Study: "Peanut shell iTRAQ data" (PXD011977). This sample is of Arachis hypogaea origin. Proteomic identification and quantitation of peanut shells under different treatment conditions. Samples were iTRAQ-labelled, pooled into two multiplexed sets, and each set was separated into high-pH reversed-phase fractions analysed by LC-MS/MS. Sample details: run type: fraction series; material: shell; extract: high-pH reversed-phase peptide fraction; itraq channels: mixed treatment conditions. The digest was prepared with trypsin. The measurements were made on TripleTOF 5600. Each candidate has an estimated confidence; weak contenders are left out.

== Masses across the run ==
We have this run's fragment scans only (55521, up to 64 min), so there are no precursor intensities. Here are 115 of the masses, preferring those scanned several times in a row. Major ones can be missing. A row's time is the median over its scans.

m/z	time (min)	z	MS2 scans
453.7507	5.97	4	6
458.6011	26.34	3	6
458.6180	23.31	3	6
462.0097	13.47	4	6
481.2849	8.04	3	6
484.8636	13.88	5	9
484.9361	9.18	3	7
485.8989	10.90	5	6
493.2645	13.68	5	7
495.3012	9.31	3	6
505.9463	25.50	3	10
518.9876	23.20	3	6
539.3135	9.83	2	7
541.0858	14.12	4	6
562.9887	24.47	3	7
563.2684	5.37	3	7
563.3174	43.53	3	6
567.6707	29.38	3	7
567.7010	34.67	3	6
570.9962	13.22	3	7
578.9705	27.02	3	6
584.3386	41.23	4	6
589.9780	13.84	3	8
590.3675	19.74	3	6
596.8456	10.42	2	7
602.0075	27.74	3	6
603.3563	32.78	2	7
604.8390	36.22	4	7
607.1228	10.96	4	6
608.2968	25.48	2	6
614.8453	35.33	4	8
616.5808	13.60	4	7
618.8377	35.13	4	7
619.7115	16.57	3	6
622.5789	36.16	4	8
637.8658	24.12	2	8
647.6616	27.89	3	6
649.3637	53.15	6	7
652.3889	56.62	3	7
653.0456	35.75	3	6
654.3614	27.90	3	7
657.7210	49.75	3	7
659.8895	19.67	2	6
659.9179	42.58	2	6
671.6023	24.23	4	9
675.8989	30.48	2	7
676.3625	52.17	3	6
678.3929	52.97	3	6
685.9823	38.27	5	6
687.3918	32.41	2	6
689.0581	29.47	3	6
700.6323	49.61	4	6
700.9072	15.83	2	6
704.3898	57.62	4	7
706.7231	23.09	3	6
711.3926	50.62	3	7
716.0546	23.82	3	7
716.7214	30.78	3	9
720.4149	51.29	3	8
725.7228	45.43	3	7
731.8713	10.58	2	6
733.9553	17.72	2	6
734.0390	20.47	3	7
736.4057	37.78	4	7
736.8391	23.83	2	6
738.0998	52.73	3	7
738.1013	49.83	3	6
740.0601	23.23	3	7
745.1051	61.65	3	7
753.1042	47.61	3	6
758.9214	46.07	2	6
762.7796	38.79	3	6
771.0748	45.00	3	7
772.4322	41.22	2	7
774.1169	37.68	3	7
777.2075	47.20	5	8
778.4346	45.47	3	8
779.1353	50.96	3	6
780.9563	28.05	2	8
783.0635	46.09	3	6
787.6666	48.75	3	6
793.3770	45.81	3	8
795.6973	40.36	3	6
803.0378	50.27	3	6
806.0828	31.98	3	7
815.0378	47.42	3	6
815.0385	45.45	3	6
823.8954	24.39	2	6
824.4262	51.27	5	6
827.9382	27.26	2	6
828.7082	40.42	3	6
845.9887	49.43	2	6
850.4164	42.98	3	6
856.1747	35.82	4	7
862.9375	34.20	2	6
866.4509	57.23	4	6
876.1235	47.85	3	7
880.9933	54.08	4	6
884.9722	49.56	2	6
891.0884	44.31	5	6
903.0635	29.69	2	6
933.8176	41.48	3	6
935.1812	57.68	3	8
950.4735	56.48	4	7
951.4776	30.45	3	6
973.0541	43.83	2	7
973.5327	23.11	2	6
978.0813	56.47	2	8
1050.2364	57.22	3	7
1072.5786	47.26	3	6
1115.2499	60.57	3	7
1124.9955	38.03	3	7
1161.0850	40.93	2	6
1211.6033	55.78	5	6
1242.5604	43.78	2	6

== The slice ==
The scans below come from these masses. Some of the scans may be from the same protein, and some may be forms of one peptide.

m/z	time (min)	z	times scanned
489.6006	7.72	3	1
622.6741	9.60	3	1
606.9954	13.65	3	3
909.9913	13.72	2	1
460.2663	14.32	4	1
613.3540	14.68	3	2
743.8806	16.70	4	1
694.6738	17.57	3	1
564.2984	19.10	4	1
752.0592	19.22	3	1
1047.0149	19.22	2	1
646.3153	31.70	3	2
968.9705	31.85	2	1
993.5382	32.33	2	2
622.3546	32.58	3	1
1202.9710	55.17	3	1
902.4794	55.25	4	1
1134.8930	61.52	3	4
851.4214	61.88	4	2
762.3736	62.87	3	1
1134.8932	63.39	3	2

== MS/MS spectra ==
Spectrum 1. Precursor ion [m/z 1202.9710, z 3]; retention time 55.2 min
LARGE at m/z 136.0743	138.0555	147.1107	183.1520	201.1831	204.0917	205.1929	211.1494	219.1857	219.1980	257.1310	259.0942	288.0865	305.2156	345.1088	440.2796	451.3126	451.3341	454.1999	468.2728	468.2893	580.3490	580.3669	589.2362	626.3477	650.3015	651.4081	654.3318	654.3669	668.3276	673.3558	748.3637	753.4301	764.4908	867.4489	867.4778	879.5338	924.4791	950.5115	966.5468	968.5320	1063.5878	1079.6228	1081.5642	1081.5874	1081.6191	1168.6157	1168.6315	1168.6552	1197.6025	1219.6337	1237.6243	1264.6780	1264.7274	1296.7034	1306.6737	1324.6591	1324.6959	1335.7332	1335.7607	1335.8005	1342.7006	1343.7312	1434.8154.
Top candidate: [+304.2054]-YWVNTLSSSPLLGN[+0.9840]GDYVAGQISDLAEK[+304.2054] (tentative, 55%); else [+304.2054]-YWVNTLSSSPLLGNGDYVAGQISDLAEK[+304.2054] selected as M+1 (speculative, 35%)
Either deamidation, or the instrument picked a heavier isotope.
Protein: MPN domain-containing protein (Ahy_A08g040750, A0A445C072)
Annotation (top candidate): 136.07 imm(Y), 288.09 internal-N[+0.9840]GD, 305.22 cleaved tag, 345.11 internal-GN[+0.9840]GD, 440.28 a1, 451.31 y1, 468.27 b1, 580.37 y2, 651.41 y3, 654.37 b2, 753.43 b3, 764.49 y4, 867.48 b4, 950.51 b5-H2O, 966.55 y6, 968.53 b5, 1063.59 b6-H2O, 1079.62 y7, 1081.59 b6, 1168.63 b7, 1264.73 y9, 1324.70 b9-H2O, 1335.73 y10, 1342.70 b9, 1434.82 y11

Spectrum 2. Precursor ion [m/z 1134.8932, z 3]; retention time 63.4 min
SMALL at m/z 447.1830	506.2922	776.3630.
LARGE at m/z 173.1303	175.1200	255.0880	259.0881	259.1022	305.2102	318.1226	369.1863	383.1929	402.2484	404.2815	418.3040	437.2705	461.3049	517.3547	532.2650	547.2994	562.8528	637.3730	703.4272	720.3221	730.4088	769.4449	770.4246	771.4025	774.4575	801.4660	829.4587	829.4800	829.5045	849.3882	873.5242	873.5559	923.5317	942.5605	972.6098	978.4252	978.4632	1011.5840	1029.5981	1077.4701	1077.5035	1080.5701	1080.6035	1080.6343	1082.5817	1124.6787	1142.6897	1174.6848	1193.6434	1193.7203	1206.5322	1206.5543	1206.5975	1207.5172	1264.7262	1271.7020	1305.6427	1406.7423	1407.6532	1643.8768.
Top candidate: [+304.2054]-VGPDGVLSIESSSSFETTVEVEEGMEIDR (firm, 99%)
Protein: RuBisCO large subunit-binding protein subunit alpha (Ahy_A03g016918, A0A445E4X3)
Annotation: 175.12 y1, 404.28 b1, 461.30 b2, 532.27 y4, 720.32 y6, 730.41 b5, 829.48 b6, 849.39 y7, 942.56 b7, 978.43 y8, 1011.58 b8-H2O, 1029.60 b8, 1077.50 y9, 1124.68 b9-H2O, 1142.69 b9, 1206.53 y10, 1271.70 b10

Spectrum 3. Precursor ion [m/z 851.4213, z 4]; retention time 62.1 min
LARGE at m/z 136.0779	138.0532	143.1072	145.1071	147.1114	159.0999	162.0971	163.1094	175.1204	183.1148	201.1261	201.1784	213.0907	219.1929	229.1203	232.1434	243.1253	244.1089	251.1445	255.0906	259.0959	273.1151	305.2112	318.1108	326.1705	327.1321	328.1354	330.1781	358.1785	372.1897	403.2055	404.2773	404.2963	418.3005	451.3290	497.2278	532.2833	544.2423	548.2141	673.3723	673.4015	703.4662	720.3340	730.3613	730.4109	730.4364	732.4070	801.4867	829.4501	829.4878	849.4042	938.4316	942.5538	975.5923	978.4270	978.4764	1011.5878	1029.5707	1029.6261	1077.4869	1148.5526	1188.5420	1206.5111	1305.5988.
Same neutral mass as scan 2, at another charge. Shared peaks include that scan's b5, b6, b7, y1, y6, y8, y9 and y10.
Top candidate: [+304.2054]-VGPDGVLSIESSSSFETTVEVEEGMEIDR (good, 90%)
Protein: RuBisCO large subunit-binding protein subunit alpha (Ahy_A03g016918, A0A445E4X3)
Annotation: 175.12 y1, 273.12 y2-NH3, 305.21 cleaved tag, 318.11 internal-EGM, 327.13 internal-GPDG, 404.28 b1, 673.37 b4, 720.33 y6, 730.41 b5, 829.49 b6, 942.55 b7, 978.43 y8, 1011.59 b8-H2O, 1029.57 b8, 1077.49 y9, 1188.54 y10-H2O, 1206.51 y10, 1305.60 y11

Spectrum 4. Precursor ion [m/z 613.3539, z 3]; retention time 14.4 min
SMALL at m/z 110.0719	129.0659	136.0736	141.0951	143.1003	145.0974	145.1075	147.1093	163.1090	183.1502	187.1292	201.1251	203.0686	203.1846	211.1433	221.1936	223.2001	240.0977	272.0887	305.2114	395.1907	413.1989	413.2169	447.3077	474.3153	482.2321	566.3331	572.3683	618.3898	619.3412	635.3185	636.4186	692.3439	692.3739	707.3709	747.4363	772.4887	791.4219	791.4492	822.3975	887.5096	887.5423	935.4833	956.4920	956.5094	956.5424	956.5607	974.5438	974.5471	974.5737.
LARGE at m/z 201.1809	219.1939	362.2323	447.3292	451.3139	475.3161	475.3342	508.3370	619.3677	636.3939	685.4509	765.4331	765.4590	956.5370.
Top candidate: [+304.2054]-GIPLSDSVEQGK[+304.2054] (firm, 99%)
Protein: Uncharacterized protein (Ahy_A04g020840, A0A445DIP1)
Annotation: 183.15 internal-IP-CO, 211.14 internal-IP, 305.21 cleaved tag, 362.23 b1, 413.20 internal-PLSD, 451.31 y1, 475.32 b2, 508.34 y2, 572.37 b3, 619.37 y3-NH3, 636.39 y3, 685.45 b4, 765.43 y4, 772.49 b5, 887.51 b6, 956.54 b7-H2O, 974.55 b7

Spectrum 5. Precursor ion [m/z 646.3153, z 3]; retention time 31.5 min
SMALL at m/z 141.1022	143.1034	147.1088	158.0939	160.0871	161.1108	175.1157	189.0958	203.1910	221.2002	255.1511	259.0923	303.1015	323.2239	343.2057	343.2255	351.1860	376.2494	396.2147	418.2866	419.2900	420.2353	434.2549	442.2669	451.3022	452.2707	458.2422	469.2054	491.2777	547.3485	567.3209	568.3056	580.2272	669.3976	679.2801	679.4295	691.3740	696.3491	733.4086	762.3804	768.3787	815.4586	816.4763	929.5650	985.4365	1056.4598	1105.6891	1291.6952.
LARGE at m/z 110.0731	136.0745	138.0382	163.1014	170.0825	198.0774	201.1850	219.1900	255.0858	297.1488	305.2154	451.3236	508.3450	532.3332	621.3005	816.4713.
Top candidate: [+304.2054]-FDESSDALFYDAPR (good, 90%)
Protein: Methyltransferase type 11 domain-containing protein (Ahy_A05g023365, A0A445D3B2)
Annotation: 136.07 imm(Y), 158.09 y1-NH3, 175.12 y1, 343.21 y3, 458.24 y4, 621.30 y5, 696.35 b3, 768.38 y6, 985.44 b6, 1056.46 b7

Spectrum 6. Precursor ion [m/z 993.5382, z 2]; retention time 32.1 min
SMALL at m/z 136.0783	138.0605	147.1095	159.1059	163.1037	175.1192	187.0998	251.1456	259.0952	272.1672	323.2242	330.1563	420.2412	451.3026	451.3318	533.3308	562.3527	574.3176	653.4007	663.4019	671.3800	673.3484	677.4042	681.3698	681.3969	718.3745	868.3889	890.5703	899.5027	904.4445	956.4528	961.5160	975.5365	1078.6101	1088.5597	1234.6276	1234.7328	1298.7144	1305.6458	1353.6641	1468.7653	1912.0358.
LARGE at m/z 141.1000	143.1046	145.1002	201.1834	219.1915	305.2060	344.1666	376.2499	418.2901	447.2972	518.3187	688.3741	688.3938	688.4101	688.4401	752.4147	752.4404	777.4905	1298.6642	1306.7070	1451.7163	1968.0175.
Top candidate: [+304.2054]-AAAYAFGNIDPTTITR (good, 90%)
Protein: Protein MEMO1 (Ahy_A08g040935, A0A444XX95)
Annotation: 136.08 imm(Y), 175.12 y1, 376.25 b1, 518.32 b3, 574.32 y5-NH3, 671.38 y6-NH3, 681.40 b4, 688.39 y6, 752.41 b5, 899.50 b6, 1234.63 y11, 1298.66 b10, 1451.72 y13-NH3, 1468.77 y13

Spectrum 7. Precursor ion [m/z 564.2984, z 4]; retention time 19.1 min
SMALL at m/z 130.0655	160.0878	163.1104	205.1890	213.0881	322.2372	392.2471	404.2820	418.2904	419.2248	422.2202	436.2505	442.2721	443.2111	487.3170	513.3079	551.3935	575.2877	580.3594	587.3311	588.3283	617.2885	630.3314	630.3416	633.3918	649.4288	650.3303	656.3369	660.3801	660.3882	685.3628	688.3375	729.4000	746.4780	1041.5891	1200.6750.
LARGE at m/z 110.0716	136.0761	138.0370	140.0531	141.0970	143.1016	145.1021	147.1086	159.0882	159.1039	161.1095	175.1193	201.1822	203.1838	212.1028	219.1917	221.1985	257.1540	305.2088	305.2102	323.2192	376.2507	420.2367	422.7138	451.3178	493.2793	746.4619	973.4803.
Top candidate: [+304.2054]-MGHVDEIINDPDYK[+304.2054] (firm, 99%)
Protein: ABC transporter domain-containing protein (Ahy_A09g046760, A0A445BQQ8)
Annotation: 110.07 imm(H), 136.08 imm(Y), 305.21 cleaved tag, 422.71 b5++, 436.25 b1, 451.32 y1, 493.28 b2, 630.33 b3, 729.40 b4, 973.48 b6

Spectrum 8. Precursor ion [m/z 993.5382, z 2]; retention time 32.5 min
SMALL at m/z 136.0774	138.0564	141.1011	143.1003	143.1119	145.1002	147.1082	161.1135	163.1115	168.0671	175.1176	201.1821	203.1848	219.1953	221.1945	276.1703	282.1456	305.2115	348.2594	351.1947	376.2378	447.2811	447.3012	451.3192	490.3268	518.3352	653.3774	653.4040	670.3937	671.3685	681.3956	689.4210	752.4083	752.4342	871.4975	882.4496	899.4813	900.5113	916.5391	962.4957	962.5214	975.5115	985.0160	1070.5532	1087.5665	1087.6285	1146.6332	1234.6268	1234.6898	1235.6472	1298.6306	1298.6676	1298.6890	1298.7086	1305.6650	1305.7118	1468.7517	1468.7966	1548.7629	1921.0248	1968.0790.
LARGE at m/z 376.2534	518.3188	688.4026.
The same precursor as scan 6 and at about the same time. The peaks in common include that scan's b1, b3, b4, b10, y1, y6, y11 and y13.
Top candidate: [+304.2054]-AAAYAFGNIDPTTITR (firm, 99%)
Protein: Protein MEMO1 (Ahy_A08g040935, A0A444XX95)
Annotation: 136.08 imm(Y), 175.12 y1, 276.17 y2, 305.21 cleaved tag, 348.26 a1, 376.25 b1, 447.28 b2, 490.33 a3, 518.32 b3, 670.39 y6-H2O, 671.37 y6-NH3, 681.40 b4, 688.40 y6, 752.43 b5, 871.50 a6, 899.48 b6, 985.02 prec-NH3++, 1070.55 b8, 1087.57 y10, 1234.63 y11, 1298.67 b10, 1305.67 y12, 1468.75 y13

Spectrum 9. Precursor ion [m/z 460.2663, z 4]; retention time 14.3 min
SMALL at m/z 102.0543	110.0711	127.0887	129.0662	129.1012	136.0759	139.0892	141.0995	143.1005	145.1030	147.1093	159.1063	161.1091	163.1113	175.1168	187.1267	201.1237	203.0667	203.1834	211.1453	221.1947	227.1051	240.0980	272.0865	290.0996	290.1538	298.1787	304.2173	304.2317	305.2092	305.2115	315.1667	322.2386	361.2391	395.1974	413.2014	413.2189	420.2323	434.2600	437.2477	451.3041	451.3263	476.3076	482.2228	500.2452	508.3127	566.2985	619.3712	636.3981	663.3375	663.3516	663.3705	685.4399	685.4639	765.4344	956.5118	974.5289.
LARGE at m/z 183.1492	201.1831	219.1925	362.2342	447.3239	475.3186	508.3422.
Same neutral mass as scan 4, at another charge and at about the same time. The peaks in common include that scan's b1, b2, b4, b7, y2, y3 and y4.
Top candidate: [+304.2054]-GIPLSDSVEQGK[+304.2054] (firm, 99%)
Protein: Uncharacterized protein (Ahy_A04g020840, A0A445DIP1)
Annotation: 102.05 imm(E), 183.15 internal-IP-CO, 201.12 internal-LS, 203.07 internal-SD, 211.15 internal-IP, 272.09 internal-SDS-H2O, 290.10 internal-SDS, 298.18 internal-PLS, 305.21 cleaved tag, 362.23 b1, 413.20 internal-PLSD, 447.32 a2, 451.33 y1, 475.32 b2, 508.34 y2, 619.37 y3-NH3, 636.40 y3, 685.46 b4, 765.43 y4, 974.53 b7

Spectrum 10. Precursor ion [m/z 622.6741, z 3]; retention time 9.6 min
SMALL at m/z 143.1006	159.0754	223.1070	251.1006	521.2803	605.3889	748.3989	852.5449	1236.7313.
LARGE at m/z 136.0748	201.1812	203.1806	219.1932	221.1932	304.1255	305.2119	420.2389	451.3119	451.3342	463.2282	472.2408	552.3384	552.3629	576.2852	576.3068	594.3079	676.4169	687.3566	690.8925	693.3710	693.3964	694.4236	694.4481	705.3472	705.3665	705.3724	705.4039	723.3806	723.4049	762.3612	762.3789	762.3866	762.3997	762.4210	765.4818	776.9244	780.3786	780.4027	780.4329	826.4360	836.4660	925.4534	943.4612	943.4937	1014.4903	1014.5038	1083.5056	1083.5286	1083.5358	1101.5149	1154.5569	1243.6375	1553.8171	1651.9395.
Top candidate: [+304.2054]-DSSVSYASAAATK[+304.2054] (firm, 99%)
Protein: Protein MEMO1 (Ahy_A08g040935, A0A444XX95)
Annotation: 136.07 imm(Y), 159.08 internal-AS, 223.11 internal-SY-CO, 251.10 internal-SY, 305.21 cleaved tag, 420.24 b1, 451.31 y1, 552.36 y2, 576.29 b3-H2O, 594.31 b3, 605.39 y3-H2O, 676.42 y4-H2O, 693.37 b4, 694.45 y4, 762.40 b5-H2O, 765.48 y5, 780.40 b5, 925.45 b6-H2O, 943.46 b6, 1014.50 b7, 1083.53 b8-H2O, 1101.51 b8, 1154.56 b9-H2O

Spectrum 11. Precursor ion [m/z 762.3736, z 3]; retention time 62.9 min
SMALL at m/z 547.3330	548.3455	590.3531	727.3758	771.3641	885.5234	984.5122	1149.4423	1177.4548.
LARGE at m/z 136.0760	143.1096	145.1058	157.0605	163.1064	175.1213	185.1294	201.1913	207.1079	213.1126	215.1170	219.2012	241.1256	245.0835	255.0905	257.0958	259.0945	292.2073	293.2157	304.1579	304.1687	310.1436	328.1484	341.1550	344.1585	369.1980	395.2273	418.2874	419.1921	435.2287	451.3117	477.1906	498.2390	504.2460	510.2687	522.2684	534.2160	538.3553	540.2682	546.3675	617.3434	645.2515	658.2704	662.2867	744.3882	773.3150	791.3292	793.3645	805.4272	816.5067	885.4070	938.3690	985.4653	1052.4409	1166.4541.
Top candidate: unassigned

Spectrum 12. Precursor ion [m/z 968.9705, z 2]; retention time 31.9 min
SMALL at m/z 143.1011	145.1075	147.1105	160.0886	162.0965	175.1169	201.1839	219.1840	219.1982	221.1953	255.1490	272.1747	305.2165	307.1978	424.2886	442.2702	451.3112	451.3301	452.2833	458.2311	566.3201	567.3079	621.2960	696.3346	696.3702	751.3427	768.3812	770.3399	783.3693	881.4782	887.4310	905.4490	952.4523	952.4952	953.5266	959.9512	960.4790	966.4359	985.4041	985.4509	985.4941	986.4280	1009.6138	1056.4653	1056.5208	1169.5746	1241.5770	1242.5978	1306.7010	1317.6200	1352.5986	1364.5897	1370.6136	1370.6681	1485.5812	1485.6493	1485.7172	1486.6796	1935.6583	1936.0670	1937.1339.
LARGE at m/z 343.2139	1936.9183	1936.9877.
Same neutral mass as scan 5, at another charge and at about the same time. Recurring here: scan 5's b6, b7, y1, y3, y4, y5 and y6.
Top candidate: [+304.2054]-FDESSDALFYDAPR (firm, 99%)
Protein: Methyltransferase type 11 domain-containing protein (Ahy_A05g023365, A0A445D3B2)
Annotation: 175.12 y1, 255.15 y2-NH3, 272.17 y2, 343.21 y3, 424.29 a1, 452.28 b1, 458.23 y4, 567.31 b2, 621.30 y5, 751.34 y6-NH3, 768.38 y6, 783.37 b4, 952.50 y8, 959.95 prec-H2O++, 985.45 b6, 1056.47 b7, 1169.57 b8, 1241.58 y11, 1352.60 y12-H2O, 1370.61 y12, 1485.65 y13, 1936.92 prec

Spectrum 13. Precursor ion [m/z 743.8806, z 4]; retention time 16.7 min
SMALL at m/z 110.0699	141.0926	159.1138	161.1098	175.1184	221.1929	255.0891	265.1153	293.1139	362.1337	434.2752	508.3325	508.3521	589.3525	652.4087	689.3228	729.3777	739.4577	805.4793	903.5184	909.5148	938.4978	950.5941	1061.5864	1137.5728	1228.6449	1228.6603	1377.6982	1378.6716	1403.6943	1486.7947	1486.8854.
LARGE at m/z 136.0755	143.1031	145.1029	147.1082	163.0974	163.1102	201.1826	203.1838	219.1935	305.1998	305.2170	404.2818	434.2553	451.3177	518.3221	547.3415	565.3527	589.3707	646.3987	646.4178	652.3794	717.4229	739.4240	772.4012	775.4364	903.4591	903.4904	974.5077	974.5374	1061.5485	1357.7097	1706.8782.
Top candidate: [+304.2054]-VNAQADAYEYSVEYDQTNK[+304.2054]R (firm, 99%)
Protein: MPN domain-containing protein (Ahy_A08g040750, A0A445C072)
Annotation: 136.08 imm(Y), 175.12 y1, 404.28 b1, 518.32 b2, 589.35 b3, 717.42 b4, 772.40 y10++, 805.48 y4-NH3, 903.49 b6, 974.51 b7, 1137.57 b8, 1228.66 y7, 1357.71 y8, 1706.88 y11

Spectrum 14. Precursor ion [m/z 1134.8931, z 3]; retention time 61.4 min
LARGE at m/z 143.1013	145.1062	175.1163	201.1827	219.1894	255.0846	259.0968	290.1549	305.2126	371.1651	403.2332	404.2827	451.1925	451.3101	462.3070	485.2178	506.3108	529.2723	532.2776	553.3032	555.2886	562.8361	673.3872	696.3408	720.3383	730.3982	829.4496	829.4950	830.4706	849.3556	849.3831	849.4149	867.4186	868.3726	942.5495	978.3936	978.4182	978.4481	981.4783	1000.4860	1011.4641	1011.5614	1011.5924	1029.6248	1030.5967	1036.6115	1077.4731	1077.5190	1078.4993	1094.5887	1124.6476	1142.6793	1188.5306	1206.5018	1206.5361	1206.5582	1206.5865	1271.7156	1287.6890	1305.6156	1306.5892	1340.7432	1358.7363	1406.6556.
The same precursor as scan 2, but 2 min earlier. Recurring here: that scan's b9, b10, y1, y4, y6, y7, y8 and y10.
Top candidate: [+304.2054]-VGPDGVLSIESSSSFETTVEVEEGMEIDR (firm, 99%)
Protein: RuBisCO large subunit-binding protein subunit alpha (Ahy_A03g016918, A0A445E4X3)
Annotation: 175.12 y1, 305.21 cleaved tag, 403.23 y3, 404.28 b1, 532.28 y4, 673.39 b4, 720.34 y6, 730.40 b5, 849.38 y7, 942.55 b7, 978.42 y8, 1011.59 b8-H2O, 1077.47 y9, 1124.65 b9-H2O, 1142.68 b9, 1188.53 y10-H2O, 1206.54 y10, 1271.72 b10, 1305.62 y11, 1340.74 b11-H2O, 1358.74 b11, 1406.66 y12

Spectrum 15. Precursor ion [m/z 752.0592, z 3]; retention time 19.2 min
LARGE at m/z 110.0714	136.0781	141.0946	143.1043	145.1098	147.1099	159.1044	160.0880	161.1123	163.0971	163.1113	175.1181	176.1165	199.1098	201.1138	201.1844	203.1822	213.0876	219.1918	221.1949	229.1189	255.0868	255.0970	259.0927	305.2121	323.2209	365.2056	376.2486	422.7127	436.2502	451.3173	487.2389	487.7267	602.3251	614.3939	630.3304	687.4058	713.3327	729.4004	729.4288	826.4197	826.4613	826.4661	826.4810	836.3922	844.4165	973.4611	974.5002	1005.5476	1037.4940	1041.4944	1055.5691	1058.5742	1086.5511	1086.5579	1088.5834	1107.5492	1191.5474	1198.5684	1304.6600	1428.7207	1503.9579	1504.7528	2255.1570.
The same neutral mass as scan 7, at another charge and at about the same time. Recurring here: scan 7's b1, b3, b4, b5++, b6 and y1.
Top candidate: [+304.2054]-MGHVDEIINDPDYK[+304.2054] (firm, 99%)
Protein: ABC transporter domain-containing protein (Ahy_A09g046760, A0A445BQQ8)
Annotation: 110.07 imm(H), 136.08 imm(Y), 305.21 cleaved tag, 365.21 b4++, 422.71 b5++, 436.25 b1, 451.32 y1, 487.24 b6++, 630.33 b3, 729.40 b4, 826.42 b5-H2O, 826.46 y4, 844.42 b5, 973.46 b6, 1086.56 b7, 1428.72 b10

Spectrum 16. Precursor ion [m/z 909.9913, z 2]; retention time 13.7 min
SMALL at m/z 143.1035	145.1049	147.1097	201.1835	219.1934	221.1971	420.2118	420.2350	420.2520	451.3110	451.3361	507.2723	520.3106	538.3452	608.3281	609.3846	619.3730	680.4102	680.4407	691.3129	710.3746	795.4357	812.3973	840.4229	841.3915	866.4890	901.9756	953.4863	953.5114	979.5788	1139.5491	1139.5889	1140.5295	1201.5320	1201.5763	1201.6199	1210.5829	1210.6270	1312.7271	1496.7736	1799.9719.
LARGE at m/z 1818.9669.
Top candidate: [+304.2054]-DSTTMIADAASK[+304.2054] (firm, 99%)
Protein: RuBisCO large subunit-binding protein subunit alpha (Ahy_A03g016918, A0A445E4X3)
Annotation: 420.24 b1, 451.31 y1, 507.27 b2, 538.35 y2, 608.33 b3, 609.38 y3, 795.44 y5, 840.42 b5, 866.49 y6, 953.49 b6, 979.58 y7, 1139.55 b8, 1210.58 b9, 1312.73 y10, 1818.97 prec

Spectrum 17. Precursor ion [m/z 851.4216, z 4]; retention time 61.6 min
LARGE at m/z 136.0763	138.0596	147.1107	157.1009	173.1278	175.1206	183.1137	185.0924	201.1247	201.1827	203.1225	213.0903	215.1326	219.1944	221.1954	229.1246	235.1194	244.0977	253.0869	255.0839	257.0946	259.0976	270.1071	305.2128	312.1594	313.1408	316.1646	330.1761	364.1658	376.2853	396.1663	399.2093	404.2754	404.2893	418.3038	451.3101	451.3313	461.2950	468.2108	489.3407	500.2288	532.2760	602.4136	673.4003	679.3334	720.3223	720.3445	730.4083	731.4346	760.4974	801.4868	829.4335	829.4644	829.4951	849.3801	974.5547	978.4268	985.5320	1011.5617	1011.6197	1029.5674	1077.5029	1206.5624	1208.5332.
Same neutral mass as scan 14, at another charge and at about the same time. Recurring here: scan 14's b1, b5, y1, y4, y6, y7, y8 and y10.
Top candidate: [+304.2054]-VGPDGVLSIESSSSFETTVEVEEGMEIDR (good, 90%)
Protein: RuBisCO large subunit-binding protein subunit alpha (Ahy_A03g016918, A0A445E4X3)
Annotation: 175.12 y1, 305.21 cleaved tag, 376.29 a1, 404.28 b1, 461.30 b2, 532.28 y4, 720.34 y6, 730.41 b5, 801.49 a6, 829.46 b6, 849.38 y7, 978.43 y8, 1011.56 b8-H2O, 1077.50 y9, 1206.56 y10

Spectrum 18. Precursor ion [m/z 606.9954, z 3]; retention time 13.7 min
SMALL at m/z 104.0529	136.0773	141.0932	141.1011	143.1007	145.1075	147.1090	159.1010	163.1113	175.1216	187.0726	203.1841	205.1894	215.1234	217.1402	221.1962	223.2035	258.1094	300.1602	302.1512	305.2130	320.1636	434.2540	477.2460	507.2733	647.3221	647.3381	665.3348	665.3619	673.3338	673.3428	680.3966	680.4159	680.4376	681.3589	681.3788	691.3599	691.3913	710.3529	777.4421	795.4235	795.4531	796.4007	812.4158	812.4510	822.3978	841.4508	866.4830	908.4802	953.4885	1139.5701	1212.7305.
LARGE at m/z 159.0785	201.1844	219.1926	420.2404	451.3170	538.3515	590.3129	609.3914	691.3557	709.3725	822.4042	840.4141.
The same neutral mass as scan 16, at another charge and at about the same time. Shared peaks include scan 16's b5, b6, b8, y1, y2, y3, y5 and y6.
Top candidate: [+304.2054]-DSTTMIADAASK[+304.2054] (firm, 99%)
Protein: RuBisCO large subunit-binding protein subunit alpha (Ahy_A03g016918, A0A445E4X3)
Annotation: 104.05 imm(M), 159.08 internal-AS, 187.07 internal-AD, 258.11 internal-ADA, 305.21 cleaved tag, 420.24 b1, 451.32 y1, 507.27 b2, 538.35 y2, 590.31 b3-H2O, 609.39 y3, 680.42 y4, 691.36 b4-H2O, 691.36 y11-H2O++, 709.37 b4, 777.44 y5-H2O, 795.45 y5, 812.42 a5, 822.40 b5-H2O, 840.41 b5, 866.48 y6, 953.49 b6, 1139.57 b8

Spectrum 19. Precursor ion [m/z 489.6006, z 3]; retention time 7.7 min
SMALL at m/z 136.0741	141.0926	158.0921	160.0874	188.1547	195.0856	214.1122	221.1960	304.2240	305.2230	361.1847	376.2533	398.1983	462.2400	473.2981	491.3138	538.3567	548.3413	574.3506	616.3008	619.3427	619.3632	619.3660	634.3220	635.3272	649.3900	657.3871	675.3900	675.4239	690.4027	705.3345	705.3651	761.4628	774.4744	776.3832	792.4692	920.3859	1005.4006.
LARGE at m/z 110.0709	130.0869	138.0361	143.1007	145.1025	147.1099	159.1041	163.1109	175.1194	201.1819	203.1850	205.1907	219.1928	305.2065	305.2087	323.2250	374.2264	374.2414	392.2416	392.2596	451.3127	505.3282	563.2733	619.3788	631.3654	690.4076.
Top candidate: [+304.2054]-SLNAAAATTADR selected as M+1 (firm, 99%)
Protein: Non-specific lipid-transfer protein (Ahy_B02g061483, A0A445AL69)
Annotation: 158.09 y1-NH3, 175.12 y1, 361.18 y3, 392.24 b1, 505.33 b2, 563.27 y5, 616.30 y6-H2O, 619.37 b3, 634.32 y6, 635.33 y6 isotope, 690.41 b4, 705.37 y7, 776.38 y8

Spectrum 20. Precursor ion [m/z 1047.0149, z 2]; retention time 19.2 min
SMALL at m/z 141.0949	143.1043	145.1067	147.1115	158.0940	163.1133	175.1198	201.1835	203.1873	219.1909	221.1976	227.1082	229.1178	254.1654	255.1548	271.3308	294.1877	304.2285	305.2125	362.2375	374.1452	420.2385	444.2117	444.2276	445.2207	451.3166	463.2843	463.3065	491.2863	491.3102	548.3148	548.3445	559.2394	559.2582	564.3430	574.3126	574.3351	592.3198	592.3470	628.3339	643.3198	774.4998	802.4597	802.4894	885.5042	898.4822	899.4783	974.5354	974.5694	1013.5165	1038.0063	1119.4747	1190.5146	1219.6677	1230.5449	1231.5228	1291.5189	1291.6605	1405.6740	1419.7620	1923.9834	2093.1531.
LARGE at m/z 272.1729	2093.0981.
Top candidate: [+304.2054]-WTPITASSAAEDDGDPR (firm, 99%)
Protein: Uncharacterized protein (Ahy_B01g052260, A0A445AP34)
Annotation: 158.09 y1-NH3, 175.12 y1, 254.17 y2-H2O, 272.17 y2, 305.21 cleaved tag, 444.23 y4, 463.31 a1, 491.29 b1, 559.24 y5, 564.34 a2, 574.34 b2-H2O, 592.35 b2, 802.49 b4, 885.50 b5-H2O, 974.57 b6, 1038.01 prec-H2O++, 1119.47 y11, 1190.51 y12, 1219.67 b9, 1291.52 y13, 1419.76 b11

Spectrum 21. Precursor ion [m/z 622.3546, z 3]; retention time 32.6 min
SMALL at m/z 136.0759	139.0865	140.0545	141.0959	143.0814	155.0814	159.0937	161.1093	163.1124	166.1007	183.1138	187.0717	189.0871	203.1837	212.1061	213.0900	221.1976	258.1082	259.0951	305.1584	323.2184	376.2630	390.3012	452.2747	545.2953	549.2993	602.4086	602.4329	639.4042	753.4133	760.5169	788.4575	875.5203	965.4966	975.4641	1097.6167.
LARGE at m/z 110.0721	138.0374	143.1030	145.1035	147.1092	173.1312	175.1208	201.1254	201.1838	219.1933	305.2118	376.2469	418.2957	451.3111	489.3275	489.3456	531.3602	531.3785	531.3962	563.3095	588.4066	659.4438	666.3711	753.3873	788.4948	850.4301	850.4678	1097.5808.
Top candidate: [+304.2054]-LIAGELNPSSGTVFR (firm, 99%)
Protein: ABC transporter domain-containing protein (Ahy_A09g046760, A0A445BQQ8)
Annotation: 175.12 y1, 258.11 internal-AGE, 305.16 y2-NH3, 305.21 cleaved tag, 390.30 a1, 418.30 b1, 531.38 b2, 602.41 b3, 659.44 b4, 753.39 y7, 788.49 b5, 850.43 y8

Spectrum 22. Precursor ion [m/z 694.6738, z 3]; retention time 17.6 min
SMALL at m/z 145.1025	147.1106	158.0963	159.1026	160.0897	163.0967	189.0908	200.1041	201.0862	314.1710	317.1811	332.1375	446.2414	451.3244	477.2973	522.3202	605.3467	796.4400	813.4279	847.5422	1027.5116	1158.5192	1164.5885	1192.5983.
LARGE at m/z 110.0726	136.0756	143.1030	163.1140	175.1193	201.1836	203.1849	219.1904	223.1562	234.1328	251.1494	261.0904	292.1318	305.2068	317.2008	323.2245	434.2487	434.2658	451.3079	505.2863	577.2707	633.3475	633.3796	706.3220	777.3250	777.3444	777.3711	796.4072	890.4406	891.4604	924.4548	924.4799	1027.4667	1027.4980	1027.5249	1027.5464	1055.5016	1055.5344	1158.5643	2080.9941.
Top candidate: [+304.2054]-EAQYQMHLAEMEAAR (firm, 99%)
Protein: ABC transporter domain-containing protein (Ahy_A09g046760, A0A445BQQ8)
Annotation: 110.07 imm(H), 136.08 imm(Y), 159.10 y3++, 175.12 y1, 201.09 internal-AE, 223.16 internal-HL-CO, 251.15 internal-HL, 261.09 internal-EM, 314.17 internal-LAE, 434.25 b1, 446.24 y4, 477.30 a2, 505.29 b2, 577.27 y5, 605.35 a3, 633.35 b3, 706.32 y6, 777.34 y7, 796.41 b4, 890.44 y8, 924.48 b5, 1027.50 y9, 1027.51 a6, 1055.50 b6, 1158.52 y10

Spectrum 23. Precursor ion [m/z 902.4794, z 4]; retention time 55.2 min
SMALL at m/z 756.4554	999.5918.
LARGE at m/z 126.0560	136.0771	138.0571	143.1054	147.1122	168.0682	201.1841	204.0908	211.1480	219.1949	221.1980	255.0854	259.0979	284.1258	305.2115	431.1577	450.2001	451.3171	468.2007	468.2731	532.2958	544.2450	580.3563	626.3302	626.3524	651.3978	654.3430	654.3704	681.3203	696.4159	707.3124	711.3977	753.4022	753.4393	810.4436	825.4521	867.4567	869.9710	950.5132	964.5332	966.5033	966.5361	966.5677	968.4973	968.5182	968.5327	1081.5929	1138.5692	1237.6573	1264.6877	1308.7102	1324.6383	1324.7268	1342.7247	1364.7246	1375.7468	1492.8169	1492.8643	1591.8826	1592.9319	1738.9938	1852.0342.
Top candidate: [+304.2054]-YWVNTLSSSPLLGN[+0.9840]GDYVAGQISDLAEK[+304.2054] (fair, 65%); else [+304.2054]-YWVNTLSSSPLLGNGDYVAGQISDLAEK[+304.2054] selected as M+1 (speculative, 25%)
Either deamidation, or the instrument picked a heavier isotope.
Protein: MPN domain-containing protein (Ahy_A08g040750, A0A445C072)
Annotation (top candidate): 136.08 imm(Y), 305.21 cleaved tag, 451.32 y1, 468.27 b1, 580.36 y2, 626.35 a2, 651.40 y3, 654.34 b2, 867.46 b4, 950.51 b5-H2O, 966.54 y6, 968.52 b5, 1081.59 b6, 1237.66 b8-H2O, 1264.69 y9

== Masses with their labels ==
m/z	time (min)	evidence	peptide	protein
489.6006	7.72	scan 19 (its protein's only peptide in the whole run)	[+304.2054]-SLNAAAATTADR selected as M+1	Non-specific lipid-transfer protein (A0A445AL69) (rests on one peptide)
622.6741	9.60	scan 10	[+304.2054]-DSSVSYASAAATK[+304.2054]	Protein MEMO1 (A0A444XX95)
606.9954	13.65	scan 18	[+304.2054]-DSTTMIADAASK[+304.2054]	RuBisCO large subunit-binding protein subunit alpha (A0A445E4X3)
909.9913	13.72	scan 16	[+304.2054]-DSTTMIADAASK[+304.2054]	RuBisCO large subunit-binding protein subunit alpha (A0A445E4X3)
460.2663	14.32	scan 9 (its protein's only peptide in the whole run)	[+304.2054]-GIPLSDSVEQGK[+304.2054]	Uncharacterized protein (A0A445DIP1) (rests on one peptide)
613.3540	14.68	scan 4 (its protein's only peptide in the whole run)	[+304.2054]-GIPLSDSVEQGK[+304.2054]	Uncharacterized protein (A0A445DIP1) (rests on one peptide)
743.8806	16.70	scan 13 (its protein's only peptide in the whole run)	[+304.2054]-VNAQADAYEYSVEYDQTNK[+304.2054]R	MPN domain-containing protein (A0A445C072) (rests on one peptide)
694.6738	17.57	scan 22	[+304.2054]-EAQYQMHLAEMEAAR	ABC transporter domain-containing protein (A0A445BQQ8)
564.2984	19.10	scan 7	[+304.2054]-MGHVDEIINDPDYK[+304.2054]	ABC transporter domain-containing protein (A0A445BQQ8)
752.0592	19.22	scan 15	[+304.2054]-MGHVDEIINDPDYK[+304.2054]	ABC transporter domain-containing protein (A0A445BQQ8)
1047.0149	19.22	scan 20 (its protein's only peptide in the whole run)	[+304.2054]-WTPITASSAAEDDGDPR	Uncharacterized protein (A0A445AP34) (rests on one peptide)
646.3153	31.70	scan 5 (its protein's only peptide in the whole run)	[+304.2054]-FDESSDALFYDAPR	Methyltransferase type 11 domain-containing protein (A0A445D3B2) (rests on one peptide)
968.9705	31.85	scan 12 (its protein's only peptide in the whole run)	[+304.2054]-FDESSDALFYDAPR	Methyltransferase type 11 domain-containing protein (A0A445D3B2) (rests on one peptide)
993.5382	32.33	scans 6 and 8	[+304.2054]-AAAYAFGNIDPTTITR	Protein MEMO1 (A0A444XX95)
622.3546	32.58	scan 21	[+304.2054]-LIAGELNPSSGTVFR	ABC transporter domain-containing protein (A0A445BQQ8)
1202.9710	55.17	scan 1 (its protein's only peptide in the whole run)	[+304.2054]-YWVNTLSSSPLLGN[+0.9840]GDYVAGQISDLAEK[+304.2054] (uncertain)	MPN domain-containing protein (A0A445C072) (rests on one peptide)
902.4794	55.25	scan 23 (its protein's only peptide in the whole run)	[+304.2054]-YWVNTLSSSPLLGN[+0.9840]GDYVAGQISDLAEK[+304.2054] (uncertain)	MPN domain-containing protein (A0A445C072) (rests on one peptide)
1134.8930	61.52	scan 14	[+304.2054]-VGPDGVLSIESSSSFETTVEVEEGMEIDR	RuBisCO large subunit-binding protein subunit alpha (A0A445E4X3)
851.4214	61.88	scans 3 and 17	[+304.2054]-VGPDGVLSIESSSSFETTVEVEEGMEIDR	RuBisCO large subunit-binding protein subunit alpha (A0A445E4X3)
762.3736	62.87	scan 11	not assigned	-
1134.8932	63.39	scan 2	[+304.2054]-VGPDGVLSIESSSSFETTVEVEEGMEIDR	RuBisCO large subunit-binding protein subunit alpha (A0A445E4X3)

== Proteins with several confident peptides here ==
- Scans 1, 13 and 23: 2 peptides of MPN domain-containing protein (Ahy_A08g040750, A0A445C072). These scans cover residues 120-139 and 258-285 of its 373 residues.
- Scans 2, 3, 14, 16, 17 and 18: 2 peptides of RuBisCO large subunit-binding protein subunit alpha (Ahy_A03g016918, A0A445E4X3). These scans cover residues 285-313 and 444-455 of its 658 residues.
- Scans 6, 8 and 10: 2 peptides of Protein MEMO1 (Ahy_A08g040935, A0A444XX95). These scans cover residues 56-71 and 277-289 of its 296 residues.
- Scans 7, 15, 21 and 22: 3 peptides of ABC transporter domain-containing protein (Ahy_A09g046760, A0A445BQQ8). These scans cover residues 140-154, 472-485 and 545-559 of its 709 residues.